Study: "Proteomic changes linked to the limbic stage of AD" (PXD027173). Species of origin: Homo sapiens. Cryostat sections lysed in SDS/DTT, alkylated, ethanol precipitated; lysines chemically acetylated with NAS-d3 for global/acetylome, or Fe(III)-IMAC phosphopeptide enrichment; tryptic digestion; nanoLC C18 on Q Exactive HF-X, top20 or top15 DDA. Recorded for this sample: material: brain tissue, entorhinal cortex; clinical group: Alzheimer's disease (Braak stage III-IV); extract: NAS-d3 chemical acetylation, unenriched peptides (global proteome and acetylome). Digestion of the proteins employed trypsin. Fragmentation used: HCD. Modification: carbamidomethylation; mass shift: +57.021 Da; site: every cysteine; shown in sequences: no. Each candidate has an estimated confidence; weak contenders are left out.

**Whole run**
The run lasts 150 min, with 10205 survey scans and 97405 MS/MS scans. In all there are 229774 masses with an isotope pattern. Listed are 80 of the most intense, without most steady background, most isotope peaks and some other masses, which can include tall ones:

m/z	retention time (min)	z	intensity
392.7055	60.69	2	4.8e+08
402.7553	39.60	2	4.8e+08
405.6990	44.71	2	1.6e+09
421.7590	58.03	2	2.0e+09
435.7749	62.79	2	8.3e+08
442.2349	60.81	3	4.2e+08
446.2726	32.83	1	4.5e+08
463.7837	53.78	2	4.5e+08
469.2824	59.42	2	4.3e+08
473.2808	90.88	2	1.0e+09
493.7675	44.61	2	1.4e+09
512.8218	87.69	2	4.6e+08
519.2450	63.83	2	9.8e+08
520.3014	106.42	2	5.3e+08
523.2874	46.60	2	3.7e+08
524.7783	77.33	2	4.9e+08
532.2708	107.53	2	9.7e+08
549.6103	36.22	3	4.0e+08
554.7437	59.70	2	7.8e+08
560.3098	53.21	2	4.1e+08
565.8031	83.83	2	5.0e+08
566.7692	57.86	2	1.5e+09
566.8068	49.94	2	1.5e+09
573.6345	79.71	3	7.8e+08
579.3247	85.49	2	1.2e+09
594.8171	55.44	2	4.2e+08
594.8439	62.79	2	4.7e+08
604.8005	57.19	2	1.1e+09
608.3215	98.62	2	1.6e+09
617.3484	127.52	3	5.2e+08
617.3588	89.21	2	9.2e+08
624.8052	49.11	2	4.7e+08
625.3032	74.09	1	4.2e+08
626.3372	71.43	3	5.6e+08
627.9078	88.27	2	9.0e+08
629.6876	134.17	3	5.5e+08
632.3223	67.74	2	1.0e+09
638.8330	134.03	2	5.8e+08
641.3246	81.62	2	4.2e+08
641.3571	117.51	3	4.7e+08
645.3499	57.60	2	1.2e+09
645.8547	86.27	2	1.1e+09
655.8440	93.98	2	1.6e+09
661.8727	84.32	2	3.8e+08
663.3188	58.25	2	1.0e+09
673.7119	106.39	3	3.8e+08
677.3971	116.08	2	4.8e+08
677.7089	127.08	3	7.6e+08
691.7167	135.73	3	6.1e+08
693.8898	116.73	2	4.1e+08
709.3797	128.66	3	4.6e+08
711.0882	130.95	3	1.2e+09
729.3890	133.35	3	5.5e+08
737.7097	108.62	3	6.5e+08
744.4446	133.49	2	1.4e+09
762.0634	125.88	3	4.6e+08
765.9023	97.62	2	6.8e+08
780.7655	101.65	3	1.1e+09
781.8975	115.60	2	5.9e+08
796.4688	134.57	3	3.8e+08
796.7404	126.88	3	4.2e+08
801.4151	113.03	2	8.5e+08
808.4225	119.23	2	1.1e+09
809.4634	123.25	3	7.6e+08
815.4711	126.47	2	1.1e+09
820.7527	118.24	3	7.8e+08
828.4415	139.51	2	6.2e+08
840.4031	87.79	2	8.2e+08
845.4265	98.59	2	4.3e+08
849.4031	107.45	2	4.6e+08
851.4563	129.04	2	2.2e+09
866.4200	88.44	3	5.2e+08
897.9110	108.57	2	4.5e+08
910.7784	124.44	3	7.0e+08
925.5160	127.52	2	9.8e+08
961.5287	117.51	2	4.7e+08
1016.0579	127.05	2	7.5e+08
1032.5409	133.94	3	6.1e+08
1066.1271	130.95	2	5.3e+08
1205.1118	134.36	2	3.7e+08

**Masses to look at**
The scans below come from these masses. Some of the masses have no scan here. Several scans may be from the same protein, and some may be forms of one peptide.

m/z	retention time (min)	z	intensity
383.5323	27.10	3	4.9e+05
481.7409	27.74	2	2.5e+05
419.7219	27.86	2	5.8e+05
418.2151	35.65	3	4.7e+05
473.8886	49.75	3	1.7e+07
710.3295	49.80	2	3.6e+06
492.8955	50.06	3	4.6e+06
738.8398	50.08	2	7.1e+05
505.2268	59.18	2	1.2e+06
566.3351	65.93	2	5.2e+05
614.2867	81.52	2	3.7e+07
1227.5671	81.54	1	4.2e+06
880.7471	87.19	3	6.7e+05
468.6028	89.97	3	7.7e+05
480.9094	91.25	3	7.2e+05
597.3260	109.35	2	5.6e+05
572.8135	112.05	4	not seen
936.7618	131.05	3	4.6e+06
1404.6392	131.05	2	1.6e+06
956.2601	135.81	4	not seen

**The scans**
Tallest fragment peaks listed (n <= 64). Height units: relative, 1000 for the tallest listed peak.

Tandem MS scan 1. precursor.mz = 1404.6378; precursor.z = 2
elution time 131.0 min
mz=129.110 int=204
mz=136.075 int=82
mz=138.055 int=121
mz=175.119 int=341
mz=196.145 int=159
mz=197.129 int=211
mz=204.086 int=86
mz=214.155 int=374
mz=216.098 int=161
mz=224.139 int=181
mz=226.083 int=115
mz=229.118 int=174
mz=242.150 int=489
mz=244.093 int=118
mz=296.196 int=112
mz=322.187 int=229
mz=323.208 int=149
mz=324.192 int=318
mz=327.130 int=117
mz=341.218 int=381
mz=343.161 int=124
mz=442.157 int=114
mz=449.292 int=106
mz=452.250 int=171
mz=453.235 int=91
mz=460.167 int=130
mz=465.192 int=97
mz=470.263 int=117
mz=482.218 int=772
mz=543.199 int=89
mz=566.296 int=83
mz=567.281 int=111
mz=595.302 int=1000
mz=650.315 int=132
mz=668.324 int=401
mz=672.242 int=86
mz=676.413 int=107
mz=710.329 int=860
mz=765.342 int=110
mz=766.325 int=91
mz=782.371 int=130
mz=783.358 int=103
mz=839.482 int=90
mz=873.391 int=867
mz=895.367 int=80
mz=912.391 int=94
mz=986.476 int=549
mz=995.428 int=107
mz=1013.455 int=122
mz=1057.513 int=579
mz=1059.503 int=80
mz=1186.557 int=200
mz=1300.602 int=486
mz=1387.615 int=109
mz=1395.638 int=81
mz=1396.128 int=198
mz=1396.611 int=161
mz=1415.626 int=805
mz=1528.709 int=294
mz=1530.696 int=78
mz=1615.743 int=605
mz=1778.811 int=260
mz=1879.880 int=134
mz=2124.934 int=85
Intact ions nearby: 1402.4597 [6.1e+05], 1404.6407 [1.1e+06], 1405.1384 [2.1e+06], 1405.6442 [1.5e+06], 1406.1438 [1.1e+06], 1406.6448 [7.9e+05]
Ions assigned: 175.119: y1, 322.187: y2, 482.218: y3, 595.302: y4, 710.329: y5, 873.391: y6, 986.476: y7, 1057.513: y8, 1186.557: y9, 1300.602: y10, 1415.626: y11, 1528.709: y12, 1615.743: y13, 1778.811: y14, 242.150: b2, 341.218: b3, 470.263: b4, 465.192: y3-NH3, 224.139: b2-H2O, 323.208: b3-H2O, 324.192: b3-NH3, 452.250: b4-H2O, 453.235: b4-NH3, 566.296: b5-H2O, 567.281: b5-NH3, 668.324: b6-NH3, 782.371: b7-H2O, 783.358: b7-NH3, 912.391: b8-NH3, 214.155: a2, 1395.638: precursor-H2O²⁺, 1396.128: precursor-NH3²⁺, 216.098: internal NT, 226.083: internal EN-H2O, 229.118: internal VE, 244.093: internal EN, 343.161: internal VEN, 460.167: internal ENTD, 136.075: imm(Y)
Peptide call: QLVENTDETYSIDNEALYDICFR
How sure: 0.99

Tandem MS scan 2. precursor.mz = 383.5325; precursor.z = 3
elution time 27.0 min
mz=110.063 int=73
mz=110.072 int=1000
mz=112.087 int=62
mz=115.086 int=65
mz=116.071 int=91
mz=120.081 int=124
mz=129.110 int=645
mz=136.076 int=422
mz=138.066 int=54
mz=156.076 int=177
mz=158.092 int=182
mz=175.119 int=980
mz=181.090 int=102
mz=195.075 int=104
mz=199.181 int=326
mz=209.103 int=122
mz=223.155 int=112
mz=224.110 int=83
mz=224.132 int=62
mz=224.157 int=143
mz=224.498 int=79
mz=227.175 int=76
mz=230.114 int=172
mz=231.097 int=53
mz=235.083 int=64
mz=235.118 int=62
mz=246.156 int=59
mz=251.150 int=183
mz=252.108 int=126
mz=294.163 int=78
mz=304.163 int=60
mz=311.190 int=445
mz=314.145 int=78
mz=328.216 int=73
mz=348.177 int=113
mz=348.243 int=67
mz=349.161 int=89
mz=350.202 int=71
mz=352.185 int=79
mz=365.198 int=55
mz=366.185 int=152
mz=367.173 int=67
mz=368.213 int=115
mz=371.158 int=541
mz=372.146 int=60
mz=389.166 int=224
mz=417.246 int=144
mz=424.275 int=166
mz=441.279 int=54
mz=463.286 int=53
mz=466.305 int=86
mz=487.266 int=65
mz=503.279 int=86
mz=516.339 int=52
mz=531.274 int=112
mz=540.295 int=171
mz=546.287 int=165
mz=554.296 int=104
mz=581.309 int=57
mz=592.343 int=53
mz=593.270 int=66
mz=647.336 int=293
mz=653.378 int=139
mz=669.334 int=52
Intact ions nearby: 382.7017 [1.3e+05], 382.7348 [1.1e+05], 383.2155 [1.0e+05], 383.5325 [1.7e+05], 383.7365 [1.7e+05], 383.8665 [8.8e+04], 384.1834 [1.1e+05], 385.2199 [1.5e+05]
Ions assigned: 175.119: y1, 304.163: y2, 417.246: y3, 546.287: y4, 647.336: y5, 252.108: b2, 389.166: b3, 158.092: y1-NH3, 235.083: b2-NH3, 371.158: b3-H2O, 372.146: b3-NH3, 224.110: a2, 110.072: imm(H), 112.087: imm(R-NH3)
Peptide call: HNHITELER
How sure: 0.99

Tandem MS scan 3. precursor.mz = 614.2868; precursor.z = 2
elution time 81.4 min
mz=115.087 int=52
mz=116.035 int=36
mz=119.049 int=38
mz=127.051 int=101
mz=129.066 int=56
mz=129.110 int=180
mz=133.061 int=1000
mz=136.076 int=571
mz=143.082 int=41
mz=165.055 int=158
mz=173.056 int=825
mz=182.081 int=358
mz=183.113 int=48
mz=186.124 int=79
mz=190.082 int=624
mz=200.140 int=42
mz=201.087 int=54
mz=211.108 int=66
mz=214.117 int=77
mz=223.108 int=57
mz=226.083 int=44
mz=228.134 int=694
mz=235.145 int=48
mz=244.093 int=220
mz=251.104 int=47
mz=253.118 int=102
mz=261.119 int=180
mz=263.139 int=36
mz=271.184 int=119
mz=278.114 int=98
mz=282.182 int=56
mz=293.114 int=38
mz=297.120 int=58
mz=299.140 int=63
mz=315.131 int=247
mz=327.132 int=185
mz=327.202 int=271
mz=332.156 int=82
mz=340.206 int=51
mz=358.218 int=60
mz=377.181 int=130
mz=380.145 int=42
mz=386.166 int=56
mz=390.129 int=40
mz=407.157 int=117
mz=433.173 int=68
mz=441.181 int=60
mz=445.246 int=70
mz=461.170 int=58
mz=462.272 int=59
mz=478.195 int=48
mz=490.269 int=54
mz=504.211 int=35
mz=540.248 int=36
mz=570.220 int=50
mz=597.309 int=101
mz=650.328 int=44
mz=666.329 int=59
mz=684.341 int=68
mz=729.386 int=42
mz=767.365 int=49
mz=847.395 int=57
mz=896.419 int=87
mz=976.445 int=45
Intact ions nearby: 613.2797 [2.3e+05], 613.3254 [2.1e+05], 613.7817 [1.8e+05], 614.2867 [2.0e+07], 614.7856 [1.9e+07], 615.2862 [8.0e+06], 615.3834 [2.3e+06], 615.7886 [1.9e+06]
Ions assigned: 133.061: y1, 190.082: y2, 261.119: y3, 332.156: y4, 228.134: b2, 327.202: b3, 490.269: b4, 767.365: b6, 896.419: b7, 116.035: y1-NH3, 173.056: y2-NH3, 244.093: y3-NH3, 315.131: y4-NH3, 211.108: b2-NH3, 200.140: a2, 462.272: a4, 115.087: internal AA-CO, 129.066: internal AG, 143.082: internal AA, 186.124: internal NV-CO, 201.087: internal EA, 214.117: internal NV, 235.145: internal VY-CO, 263.139: internal VY, 278.114: internal YN, 299.140: internal YY-CO, 327.132: internal YY, 377.181: internal NVY, 386.166: internal NEAA, 407.157: internal YNE, 478.195: internal YNEA, 540.248: internal NVYY, 570.220: internal YYNE, 136.076: imm(Y)
Peptide call: INVYYNEAAGN
How sure: 0.99

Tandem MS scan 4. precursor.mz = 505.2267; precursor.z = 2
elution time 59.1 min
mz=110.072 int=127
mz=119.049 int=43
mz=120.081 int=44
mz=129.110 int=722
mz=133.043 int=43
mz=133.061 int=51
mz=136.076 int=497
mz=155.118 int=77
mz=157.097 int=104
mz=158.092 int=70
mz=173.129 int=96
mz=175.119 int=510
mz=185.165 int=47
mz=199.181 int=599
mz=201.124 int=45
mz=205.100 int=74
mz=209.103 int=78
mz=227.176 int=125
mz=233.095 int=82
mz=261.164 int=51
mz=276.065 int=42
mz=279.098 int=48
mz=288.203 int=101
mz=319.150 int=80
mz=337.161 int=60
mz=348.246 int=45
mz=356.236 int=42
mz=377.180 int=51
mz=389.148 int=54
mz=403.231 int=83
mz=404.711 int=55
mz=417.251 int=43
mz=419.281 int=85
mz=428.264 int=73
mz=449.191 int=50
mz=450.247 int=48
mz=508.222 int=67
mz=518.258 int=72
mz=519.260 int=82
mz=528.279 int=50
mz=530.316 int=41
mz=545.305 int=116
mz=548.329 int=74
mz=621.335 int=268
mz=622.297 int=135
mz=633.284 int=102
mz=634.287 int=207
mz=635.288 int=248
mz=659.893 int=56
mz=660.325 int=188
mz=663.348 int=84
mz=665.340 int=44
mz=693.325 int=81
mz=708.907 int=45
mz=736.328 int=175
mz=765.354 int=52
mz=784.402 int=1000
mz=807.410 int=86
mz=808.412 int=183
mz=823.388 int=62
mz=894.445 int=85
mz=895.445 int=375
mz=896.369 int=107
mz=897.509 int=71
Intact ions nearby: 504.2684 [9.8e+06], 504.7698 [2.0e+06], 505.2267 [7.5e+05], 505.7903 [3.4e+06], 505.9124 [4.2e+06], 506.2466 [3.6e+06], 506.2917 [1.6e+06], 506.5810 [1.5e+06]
Ions assigned: 175.119: y1, 377.180: y3, 508.222: y4, 736.328: y6, 896.369: y7, 389.148: b3, 633.284: b5, 158.092: y1-NH3, 133.043: imm(C(cam))
Peptide call: ICDLMSDR
How sure: 0.90

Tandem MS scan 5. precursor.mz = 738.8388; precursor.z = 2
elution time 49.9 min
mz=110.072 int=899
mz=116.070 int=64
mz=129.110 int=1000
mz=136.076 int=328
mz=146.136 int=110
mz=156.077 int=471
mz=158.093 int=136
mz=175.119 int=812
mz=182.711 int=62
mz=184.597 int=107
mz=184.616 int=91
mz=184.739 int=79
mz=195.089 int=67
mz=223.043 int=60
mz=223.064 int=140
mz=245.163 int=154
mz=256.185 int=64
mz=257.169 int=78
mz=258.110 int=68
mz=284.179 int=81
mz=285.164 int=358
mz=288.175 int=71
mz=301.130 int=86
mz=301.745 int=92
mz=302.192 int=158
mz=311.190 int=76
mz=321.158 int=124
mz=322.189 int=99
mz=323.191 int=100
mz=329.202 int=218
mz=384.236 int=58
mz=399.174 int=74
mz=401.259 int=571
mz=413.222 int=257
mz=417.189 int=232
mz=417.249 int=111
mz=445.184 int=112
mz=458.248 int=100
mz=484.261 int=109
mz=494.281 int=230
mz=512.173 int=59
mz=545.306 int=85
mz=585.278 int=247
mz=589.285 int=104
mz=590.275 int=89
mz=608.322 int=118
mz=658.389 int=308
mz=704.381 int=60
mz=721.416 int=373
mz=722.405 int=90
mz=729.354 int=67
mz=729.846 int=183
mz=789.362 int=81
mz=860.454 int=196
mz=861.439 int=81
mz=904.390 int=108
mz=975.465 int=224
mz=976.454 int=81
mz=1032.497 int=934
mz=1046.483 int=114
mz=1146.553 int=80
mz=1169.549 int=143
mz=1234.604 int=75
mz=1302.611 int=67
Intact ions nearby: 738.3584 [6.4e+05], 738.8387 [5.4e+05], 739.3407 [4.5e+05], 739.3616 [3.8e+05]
Ions assigned: 175.119: y1, 417.249: y3, 545.306: y4, 658.389: y5, 860.454: y7, 975.465: y8, 1032.497: y9, 1169.549: y10, 585.278: y10²⁺, 445.184: b4, 158.093: y1-NH3, 417.189: a4, 729.846: precursor-H2O²⁺, 110.072: imm(H), 136.076: imm(Y)
Peptide call: GSYHGDSDLQLER
How sure: 0.99

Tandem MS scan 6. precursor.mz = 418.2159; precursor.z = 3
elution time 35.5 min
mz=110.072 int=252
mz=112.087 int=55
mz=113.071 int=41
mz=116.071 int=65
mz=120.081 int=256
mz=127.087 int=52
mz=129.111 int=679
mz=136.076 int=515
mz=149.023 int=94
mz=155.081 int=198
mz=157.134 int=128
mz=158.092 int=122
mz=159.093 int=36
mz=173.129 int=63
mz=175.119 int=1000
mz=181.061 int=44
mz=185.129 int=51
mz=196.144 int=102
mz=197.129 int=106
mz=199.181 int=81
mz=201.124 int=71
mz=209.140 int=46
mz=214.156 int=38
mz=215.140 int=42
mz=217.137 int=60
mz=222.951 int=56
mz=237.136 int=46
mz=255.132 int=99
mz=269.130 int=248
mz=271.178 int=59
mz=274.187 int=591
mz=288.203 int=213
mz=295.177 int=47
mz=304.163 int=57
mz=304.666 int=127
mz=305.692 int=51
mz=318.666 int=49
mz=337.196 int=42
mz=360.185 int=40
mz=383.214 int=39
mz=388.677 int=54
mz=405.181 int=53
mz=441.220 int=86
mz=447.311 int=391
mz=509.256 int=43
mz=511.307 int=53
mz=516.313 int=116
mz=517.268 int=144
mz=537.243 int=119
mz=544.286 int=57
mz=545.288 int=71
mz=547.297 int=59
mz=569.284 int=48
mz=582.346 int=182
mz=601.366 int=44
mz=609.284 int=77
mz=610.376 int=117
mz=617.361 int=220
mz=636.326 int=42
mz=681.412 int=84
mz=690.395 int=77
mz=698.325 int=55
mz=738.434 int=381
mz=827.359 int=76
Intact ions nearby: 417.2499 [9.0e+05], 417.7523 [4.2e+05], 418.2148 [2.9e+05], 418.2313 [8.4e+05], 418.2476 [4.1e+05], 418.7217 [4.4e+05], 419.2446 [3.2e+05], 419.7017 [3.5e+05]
Ions assigned: 175.119: y1, 304.163: y2, 441.220: y3, 569.284: y4, 698.325: y5, 827.359: y6, 158.092: y1-NH3, 405.181: y6-H2O²⁺, 295.177: b3-H2O, 214.156: a2, 110.072: imm(H), 112.087: imm(R-NH3)
Peptide call: QLALEEQHER
How sure: 0.99

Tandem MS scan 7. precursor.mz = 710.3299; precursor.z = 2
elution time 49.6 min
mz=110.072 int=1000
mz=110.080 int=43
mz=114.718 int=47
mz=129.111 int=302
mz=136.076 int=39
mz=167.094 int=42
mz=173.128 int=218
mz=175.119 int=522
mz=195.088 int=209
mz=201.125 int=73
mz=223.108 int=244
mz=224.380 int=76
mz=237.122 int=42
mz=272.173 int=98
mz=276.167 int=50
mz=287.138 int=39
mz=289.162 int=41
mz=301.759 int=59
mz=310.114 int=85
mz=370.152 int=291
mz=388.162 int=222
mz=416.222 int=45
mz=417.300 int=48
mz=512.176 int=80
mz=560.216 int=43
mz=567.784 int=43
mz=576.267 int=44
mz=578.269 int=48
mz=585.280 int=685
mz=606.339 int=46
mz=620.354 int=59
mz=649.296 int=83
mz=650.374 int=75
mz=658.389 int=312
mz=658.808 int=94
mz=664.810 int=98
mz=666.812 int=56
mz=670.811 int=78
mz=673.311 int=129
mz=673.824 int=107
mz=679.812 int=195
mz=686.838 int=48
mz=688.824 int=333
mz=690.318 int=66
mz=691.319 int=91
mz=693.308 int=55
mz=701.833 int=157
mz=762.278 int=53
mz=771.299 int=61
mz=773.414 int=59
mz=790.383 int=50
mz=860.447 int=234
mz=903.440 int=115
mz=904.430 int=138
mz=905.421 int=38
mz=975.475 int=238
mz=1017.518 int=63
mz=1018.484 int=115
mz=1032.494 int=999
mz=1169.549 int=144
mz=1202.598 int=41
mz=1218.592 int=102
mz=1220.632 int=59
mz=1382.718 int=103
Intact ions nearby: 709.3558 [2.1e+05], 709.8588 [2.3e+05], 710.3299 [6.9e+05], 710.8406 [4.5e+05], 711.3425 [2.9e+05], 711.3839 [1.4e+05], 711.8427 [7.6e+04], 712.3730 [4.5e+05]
Relative to scan 5, this peptide measures about 57.02 Da lighter. Shared peaks include that scan's y1, y5, y7, y8, y9, y10 and y10²⁺. Moved by the same mass: that scan's b4 to 388.162 (b3 here).
Ions assigned: 175.119: y1, 658.389: y5, 773.414: y6, 860.447: y7, 975.475: y8, 1032.494: y9, 1169.549: y10, 585.280: y10²⁺, 666.812: y11²⁺, 388.162: b3, 560.216: b5, 762.278: b7, 287.138: y2-NH3, 370.152: b3-H2O, 223.108: a2, 167.094: internal HG-CO, 195.088: internal HG, 310.114: internal HGD, 110.072: imm(H), 136.076: imm(Y)
Peptide call: SYHGDSDLQLER
How sure: 0.99

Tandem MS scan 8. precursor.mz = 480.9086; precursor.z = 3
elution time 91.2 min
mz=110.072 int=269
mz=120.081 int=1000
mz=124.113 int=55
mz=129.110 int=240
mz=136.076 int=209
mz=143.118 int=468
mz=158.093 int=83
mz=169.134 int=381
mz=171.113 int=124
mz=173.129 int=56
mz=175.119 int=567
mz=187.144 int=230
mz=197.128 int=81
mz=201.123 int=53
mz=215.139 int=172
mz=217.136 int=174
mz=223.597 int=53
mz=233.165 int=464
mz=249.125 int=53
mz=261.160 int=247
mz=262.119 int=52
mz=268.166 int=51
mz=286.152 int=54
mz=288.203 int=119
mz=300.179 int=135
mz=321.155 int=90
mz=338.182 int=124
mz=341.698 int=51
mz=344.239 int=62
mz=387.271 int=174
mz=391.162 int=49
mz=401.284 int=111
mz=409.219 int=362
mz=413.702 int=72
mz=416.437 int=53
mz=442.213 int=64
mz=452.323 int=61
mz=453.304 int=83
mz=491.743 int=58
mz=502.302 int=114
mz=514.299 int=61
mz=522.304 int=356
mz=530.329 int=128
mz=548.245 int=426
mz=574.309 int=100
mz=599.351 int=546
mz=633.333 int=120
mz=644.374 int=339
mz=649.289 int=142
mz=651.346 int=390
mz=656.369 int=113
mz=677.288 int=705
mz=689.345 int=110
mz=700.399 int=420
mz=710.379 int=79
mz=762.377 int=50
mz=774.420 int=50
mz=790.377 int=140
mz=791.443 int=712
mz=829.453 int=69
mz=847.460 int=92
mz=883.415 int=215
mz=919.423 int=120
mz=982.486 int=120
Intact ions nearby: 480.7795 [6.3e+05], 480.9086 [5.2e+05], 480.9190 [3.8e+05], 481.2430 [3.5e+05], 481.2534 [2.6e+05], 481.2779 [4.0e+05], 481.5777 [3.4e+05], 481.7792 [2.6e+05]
Ions assigned: 175.119: y1, 338.182: y2, 409.219: y3, 522.304: y4, 651.346: y5, 286.152: b2, 548.245: b4, 677.288: b5, 790.377: b6, 919.423: b7, 158.093: y1-NH3, 321.155: y2-NH3, 633.333: y5-H2O, 762.377: a6, 120.081: imm(F), 136.076: imm(Y)
Peptide call: REFDEIELAYR
How sure: 0.99
Probable second peptide in the scan: LFTPDVIR/2 at m/z 480.78, with 261.160: b2, 288.203: y2, 387.271: y3, 502.302: y4, 599.351: y5, 700.399: y6

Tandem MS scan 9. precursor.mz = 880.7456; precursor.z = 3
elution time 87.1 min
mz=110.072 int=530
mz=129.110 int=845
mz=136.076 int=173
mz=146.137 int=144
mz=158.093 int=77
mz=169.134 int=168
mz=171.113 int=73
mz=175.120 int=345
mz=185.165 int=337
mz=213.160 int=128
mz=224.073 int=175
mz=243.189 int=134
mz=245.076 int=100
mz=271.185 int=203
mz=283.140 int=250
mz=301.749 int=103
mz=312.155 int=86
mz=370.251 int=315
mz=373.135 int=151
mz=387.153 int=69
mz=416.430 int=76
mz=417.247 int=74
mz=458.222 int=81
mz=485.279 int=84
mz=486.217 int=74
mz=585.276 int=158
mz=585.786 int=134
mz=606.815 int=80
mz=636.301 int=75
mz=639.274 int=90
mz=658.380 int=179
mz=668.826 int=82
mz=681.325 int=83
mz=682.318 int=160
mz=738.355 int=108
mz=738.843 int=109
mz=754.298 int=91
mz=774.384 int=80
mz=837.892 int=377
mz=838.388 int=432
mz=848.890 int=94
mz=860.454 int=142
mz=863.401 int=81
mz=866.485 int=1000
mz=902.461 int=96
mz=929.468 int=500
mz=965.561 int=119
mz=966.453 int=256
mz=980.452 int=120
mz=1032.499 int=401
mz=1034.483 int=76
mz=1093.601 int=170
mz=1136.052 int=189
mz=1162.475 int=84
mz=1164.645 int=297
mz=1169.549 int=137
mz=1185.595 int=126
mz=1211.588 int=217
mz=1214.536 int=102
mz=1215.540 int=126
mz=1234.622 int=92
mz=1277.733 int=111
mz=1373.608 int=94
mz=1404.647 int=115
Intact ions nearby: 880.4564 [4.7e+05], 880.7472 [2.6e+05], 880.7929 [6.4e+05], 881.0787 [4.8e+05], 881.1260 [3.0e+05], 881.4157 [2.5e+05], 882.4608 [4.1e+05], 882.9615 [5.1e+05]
Compared with scan 5, this peptide measures about 1163.55 Da heavier. Recurring here: scan 5's y1, y3, y5, y7, y9, y10 and y10²⁺.
Ions assigned: 175.120: y1, 417.247: y3, 658.380: y5, 860.454: y7, 1032.499: y9, 1169.549: y10, 585.276: y10²⁺, 738.843: y13²⁺, 837.892: y15²⁺, 980.452: y18²⁺, 1214.536: y22²⁺, 213.160: b2, 681.325: b6, 738.355: b7, 966.453: b9, 158.093: y1-NH3, 185.165: a2, 110.072: imm(H), 136.076: imm(Y), 838.388: y15²⁺ M+1
Peptide call: VISDEHGIDPTGSYHGDSDLQLER
How sure: 0.90

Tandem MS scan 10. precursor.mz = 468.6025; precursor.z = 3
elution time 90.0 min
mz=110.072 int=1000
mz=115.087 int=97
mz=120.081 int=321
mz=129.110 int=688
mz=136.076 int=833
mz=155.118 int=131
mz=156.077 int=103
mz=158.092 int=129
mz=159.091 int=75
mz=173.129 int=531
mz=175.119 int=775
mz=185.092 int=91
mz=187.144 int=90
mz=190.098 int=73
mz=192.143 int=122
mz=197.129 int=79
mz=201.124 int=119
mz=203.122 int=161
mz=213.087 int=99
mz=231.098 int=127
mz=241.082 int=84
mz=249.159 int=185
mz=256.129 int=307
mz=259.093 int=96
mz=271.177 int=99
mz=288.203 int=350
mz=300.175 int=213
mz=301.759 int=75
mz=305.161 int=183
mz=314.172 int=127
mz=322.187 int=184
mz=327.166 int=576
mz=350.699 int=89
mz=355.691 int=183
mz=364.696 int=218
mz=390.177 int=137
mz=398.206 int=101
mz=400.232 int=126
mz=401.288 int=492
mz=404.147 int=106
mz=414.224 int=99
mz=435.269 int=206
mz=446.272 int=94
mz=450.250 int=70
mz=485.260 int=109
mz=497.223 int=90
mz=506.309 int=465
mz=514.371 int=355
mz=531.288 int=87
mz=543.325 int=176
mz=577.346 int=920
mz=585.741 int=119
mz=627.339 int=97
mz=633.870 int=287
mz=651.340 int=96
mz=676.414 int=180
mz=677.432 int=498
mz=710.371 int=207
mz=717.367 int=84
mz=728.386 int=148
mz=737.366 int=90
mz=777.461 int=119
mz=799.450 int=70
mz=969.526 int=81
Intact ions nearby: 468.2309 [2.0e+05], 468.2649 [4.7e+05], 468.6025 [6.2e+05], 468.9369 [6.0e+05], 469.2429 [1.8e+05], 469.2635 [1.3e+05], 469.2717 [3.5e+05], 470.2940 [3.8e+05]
Ions assigned: 175.119: y1, 322.187: y2, 435.269: y3, 506.309: y4, 577.346: y5, 676.414: y6, 777.461: y7, 633.870: y11²⁺, 627.339: b5, 314.172: b5²⁺, 728.386: b6, 364.696: b6²⁺, 969.526: b9, 158.092: y1-NH3, 305.161: y2-NH3, 497.223: b4-NH3, 710.371: b6-H2O, 355.691: b6-H2O²⁺, 173.129: internal TV-CO, 201.124: internal TV, 110.072: imm(H), 120.081: imm(F), 136.076: imm(Y)
Peptide call: HGRYLTVAAIFR
How sure: 0.99

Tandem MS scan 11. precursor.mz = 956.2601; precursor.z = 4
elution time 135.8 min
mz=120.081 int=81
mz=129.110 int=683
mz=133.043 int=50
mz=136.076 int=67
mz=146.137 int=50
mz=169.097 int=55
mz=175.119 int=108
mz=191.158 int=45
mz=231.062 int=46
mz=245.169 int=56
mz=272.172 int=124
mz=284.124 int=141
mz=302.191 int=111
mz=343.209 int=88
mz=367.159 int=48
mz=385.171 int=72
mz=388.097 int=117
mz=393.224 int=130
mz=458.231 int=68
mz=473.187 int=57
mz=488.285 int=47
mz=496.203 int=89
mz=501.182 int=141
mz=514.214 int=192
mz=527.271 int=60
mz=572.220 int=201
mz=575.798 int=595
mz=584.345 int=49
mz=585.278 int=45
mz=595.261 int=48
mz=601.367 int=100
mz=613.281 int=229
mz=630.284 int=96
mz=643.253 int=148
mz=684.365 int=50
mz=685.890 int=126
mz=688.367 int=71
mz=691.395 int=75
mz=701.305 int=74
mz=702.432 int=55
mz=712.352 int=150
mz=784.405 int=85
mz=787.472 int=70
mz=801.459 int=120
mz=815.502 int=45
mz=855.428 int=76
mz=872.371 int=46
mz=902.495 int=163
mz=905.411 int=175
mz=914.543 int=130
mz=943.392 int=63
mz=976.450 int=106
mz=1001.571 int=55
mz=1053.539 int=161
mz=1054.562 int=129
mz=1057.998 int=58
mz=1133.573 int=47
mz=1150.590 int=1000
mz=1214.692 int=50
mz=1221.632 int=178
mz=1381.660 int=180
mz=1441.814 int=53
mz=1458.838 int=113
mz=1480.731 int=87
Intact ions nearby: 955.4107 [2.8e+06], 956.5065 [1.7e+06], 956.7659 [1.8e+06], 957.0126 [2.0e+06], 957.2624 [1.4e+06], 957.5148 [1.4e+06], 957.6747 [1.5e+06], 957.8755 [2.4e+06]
Ions assigned: none made
Peptide call: no reliable match

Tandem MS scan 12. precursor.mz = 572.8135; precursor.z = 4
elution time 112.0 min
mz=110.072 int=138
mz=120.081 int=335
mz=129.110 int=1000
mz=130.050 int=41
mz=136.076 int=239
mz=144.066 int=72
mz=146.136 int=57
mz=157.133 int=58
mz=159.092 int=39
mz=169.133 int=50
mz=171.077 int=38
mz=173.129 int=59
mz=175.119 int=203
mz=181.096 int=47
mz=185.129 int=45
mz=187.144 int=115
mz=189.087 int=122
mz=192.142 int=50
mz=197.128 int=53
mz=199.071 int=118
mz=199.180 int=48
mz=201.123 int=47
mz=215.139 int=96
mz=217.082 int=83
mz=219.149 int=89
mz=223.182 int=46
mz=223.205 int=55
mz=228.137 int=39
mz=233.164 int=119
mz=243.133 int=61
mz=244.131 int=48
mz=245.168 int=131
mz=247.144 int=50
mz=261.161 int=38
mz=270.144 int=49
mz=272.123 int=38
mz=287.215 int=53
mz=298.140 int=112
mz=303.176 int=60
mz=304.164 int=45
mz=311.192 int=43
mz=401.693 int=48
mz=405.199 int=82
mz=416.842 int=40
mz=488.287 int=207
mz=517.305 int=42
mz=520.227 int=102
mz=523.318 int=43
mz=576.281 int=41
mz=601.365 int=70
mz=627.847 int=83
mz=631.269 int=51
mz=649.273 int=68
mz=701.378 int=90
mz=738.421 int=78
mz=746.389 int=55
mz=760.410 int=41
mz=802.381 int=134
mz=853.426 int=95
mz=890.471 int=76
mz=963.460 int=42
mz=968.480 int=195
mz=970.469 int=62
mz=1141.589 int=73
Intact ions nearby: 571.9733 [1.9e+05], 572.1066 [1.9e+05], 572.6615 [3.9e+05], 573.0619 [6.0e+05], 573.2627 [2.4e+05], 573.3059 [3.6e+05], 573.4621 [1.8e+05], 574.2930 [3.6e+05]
Ions assigned: none made
Peptide call: unidentified

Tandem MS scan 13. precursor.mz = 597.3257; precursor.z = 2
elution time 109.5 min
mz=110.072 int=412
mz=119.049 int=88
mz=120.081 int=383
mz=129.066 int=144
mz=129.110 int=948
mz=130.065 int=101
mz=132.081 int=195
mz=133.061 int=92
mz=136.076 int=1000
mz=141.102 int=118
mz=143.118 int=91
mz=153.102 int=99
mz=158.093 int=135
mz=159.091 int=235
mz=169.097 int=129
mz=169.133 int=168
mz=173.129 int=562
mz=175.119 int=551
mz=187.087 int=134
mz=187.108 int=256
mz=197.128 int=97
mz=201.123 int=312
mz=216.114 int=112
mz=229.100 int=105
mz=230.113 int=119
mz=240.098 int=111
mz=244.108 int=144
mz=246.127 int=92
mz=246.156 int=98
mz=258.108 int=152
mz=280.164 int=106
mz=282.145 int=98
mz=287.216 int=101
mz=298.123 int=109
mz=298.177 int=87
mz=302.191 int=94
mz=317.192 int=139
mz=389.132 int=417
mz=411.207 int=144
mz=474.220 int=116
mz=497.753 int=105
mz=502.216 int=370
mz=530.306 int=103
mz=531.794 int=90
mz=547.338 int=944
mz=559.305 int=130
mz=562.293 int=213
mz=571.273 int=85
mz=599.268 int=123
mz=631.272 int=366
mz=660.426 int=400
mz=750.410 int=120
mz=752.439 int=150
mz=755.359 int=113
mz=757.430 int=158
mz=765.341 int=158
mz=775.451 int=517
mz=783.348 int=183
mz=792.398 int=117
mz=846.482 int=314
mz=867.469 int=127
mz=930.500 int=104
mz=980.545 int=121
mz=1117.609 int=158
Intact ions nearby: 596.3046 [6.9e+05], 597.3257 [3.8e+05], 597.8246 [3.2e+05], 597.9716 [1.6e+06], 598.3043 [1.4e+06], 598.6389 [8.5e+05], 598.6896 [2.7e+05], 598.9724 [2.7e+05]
Ions assigned: none made
Peptide call: unknown

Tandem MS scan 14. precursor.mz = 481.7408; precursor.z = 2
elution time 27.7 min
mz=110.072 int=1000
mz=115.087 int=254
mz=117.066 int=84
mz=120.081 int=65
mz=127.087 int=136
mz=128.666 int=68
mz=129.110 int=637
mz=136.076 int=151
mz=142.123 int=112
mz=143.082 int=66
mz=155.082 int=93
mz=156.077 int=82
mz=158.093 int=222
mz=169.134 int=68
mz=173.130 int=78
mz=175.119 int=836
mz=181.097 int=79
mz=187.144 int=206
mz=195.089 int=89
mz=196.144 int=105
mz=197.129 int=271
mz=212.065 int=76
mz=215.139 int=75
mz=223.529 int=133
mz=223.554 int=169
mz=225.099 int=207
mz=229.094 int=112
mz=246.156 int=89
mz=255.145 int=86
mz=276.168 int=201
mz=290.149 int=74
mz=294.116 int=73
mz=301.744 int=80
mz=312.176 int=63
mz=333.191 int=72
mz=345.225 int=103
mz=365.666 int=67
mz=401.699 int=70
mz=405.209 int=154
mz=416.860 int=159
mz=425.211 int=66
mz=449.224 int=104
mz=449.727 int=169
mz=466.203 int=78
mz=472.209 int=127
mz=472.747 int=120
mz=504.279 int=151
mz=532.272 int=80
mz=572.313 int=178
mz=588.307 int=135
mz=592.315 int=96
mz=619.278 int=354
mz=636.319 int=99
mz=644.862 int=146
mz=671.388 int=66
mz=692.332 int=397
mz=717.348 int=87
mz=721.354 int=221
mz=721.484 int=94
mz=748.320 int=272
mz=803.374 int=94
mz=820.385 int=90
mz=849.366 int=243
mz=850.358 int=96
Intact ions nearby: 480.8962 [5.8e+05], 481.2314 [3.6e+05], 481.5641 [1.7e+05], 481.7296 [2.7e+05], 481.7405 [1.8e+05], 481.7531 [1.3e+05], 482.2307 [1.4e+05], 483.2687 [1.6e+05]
Ions assigned: 175.119: y1, 276.168: y2, 405.209: y3, 504.279: y4, 692.332: y6, 820.385: y7, 143.082: b2, 158.093: y1-NH3, 803.374: y7-NH3, 401.699: y7-H2O²⁺, 115.087: a2
Peptide call: AAQGMVETR
How sure: 0.99

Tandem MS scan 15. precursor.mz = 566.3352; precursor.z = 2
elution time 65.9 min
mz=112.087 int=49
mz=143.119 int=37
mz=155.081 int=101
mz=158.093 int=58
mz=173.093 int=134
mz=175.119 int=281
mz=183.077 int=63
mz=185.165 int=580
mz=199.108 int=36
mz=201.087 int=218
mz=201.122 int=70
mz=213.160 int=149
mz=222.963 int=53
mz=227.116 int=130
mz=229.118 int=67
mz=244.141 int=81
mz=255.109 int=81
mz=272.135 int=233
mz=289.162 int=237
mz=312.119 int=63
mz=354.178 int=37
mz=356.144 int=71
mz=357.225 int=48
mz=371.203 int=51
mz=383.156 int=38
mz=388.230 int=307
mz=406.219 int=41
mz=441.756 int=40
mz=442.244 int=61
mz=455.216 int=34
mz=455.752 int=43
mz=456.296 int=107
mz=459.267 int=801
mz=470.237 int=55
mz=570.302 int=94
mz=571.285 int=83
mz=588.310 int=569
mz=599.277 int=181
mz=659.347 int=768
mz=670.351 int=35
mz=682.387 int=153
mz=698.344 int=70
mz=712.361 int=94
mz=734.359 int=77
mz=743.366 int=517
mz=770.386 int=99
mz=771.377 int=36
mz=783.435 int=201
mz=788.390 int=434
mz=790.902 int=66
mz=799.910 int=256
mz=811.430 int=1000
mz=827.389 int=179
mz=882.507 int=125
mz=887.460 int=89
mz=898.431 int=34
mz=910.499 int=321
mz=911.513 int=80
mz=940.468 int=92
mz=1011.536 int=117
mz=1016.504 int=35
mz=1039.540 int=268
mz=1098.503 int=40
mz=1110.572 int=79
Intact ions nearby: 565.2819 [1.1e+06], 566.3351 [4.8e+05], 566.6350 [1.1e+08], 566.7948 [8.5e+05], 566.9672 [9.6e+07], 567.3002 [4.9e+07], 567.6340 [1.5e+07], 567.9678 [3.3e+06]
Ions assigned: none made
Peptide call: unassigned

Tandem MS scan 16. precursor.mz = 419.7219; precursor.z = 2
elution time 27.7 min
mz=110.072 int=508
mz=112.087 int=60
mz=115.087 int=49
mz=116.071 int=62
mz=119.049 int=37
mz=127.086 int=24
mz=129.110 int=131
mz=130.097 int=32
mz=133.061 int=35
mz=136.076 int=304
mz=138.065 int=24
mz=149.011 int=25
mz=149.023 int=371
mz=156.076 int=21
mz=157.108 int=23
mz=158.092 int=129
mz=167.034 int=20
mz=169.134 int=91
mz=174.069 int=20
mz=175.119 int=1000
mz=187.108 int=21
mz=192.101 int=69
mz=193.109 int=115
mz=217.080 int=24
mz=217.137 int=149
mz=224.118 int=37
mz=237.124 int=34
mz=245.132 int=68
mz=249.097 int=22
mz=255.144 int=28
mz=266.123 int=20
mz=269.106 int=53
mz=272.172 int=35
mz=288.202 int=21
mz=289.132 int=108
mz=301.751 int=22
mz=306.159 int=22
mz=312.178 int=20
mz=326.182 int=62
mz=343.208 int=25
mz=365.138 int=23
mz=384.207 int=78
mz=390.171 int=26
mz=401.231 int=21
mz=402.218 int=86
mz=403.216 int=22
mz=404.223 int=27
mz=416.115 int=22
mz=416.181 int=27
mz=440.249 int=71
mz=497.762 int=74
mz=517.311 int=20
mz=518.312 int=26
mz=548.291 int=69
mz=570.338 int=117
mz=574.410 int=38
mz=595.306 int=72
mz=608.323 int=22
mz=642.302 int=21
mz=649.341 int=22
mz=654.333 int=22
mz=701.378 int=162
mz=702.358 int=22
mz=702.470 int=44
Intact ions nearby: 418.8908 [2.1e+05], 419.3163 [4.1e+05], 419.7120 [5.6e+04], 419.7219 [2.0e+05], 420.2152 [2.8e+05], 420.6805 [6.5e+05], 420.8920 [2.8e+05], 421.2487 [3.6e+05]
Ions assigned: 175.119: y1, 343.208: y3, 570.338: y5, 701.378: y6, 269.106: b2, 157.108: y1-H2O, 158.092: y1-NH3, 326.182: y3-NH3, 365.138: b3-H2O, 110.072: imm(H), 112.087: imm(R-NH3)
Peptide call: HMNIPAR
How sure: 0.95

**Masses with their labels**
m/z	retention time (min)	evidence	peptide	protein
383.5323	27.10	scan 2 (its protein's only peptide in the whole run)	HNHITELER	LRRTM2 (rests on one peptide)
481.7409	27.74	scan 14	AAQGMVETR	GNA13
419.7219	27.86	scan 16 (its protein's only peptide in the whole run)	HMNIPAR	HMGCLL1 (rests on one peptide)
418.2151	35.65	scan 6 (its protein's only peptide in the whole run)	QLALEEQHER	HECTD4 (rests on one peptide)
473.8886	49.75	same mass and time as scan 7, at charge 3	SYHGDSDLQLER	TUBB2A (or a close relative)
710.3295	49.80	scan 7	SYHGDSDLQLER	TUBB2A (or a close relative)
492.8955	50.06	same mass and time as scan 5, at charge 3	GSYHGDSDLQLER	TUBB2A (or a close relative)
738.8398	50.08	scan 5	GSYHGDSDLQLER	TUBB2A (or a close relative)
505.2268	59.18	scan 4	ICDLMSDR	GRIN2B
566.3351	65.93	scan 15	no label	-
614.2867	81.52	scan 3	INVYYNEAAGN	TUBB2A
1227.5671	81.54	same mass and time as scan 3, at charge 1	INVYYNEAAGN	TUBB2A
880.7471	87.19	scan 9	VISDEHGIDPTGSYHGDSDLQLER	TUBB2A (or a close relative)
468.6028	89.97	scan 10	HGRYLTVAAIFR	TUBB2A (or a close relative)
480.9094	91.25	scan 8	REFDEIELAYR	GRIN2B
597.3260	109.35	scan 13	no label	-
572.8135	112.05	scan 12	no label	-
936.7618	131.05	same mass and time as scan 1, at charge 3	QLVENTDETYSIDNEALYDICFR	TUBB2A
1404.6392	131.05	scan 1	QLVENTDETYSIDNEALYDICFR	TUBB2A
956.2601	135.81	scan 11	no label	-

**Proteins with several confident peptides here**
- Scans 1, 3, 5, 7, 9 and 10: 6 peptides of Tubulin beta-2A chain (TUBB2A, Q13885). These scans cover residues 23-57, 191-213 and 307-318 of its 445 residues. 4 of the peptides could also come from a close relative.
- Scans 4 and 8: 2 peptides of Glutamate receptor ionotropic, NMDA 2B (GRIN2B, Q13224). These scans cover residues 85-92 and 1100-1110 of its 1484 residues.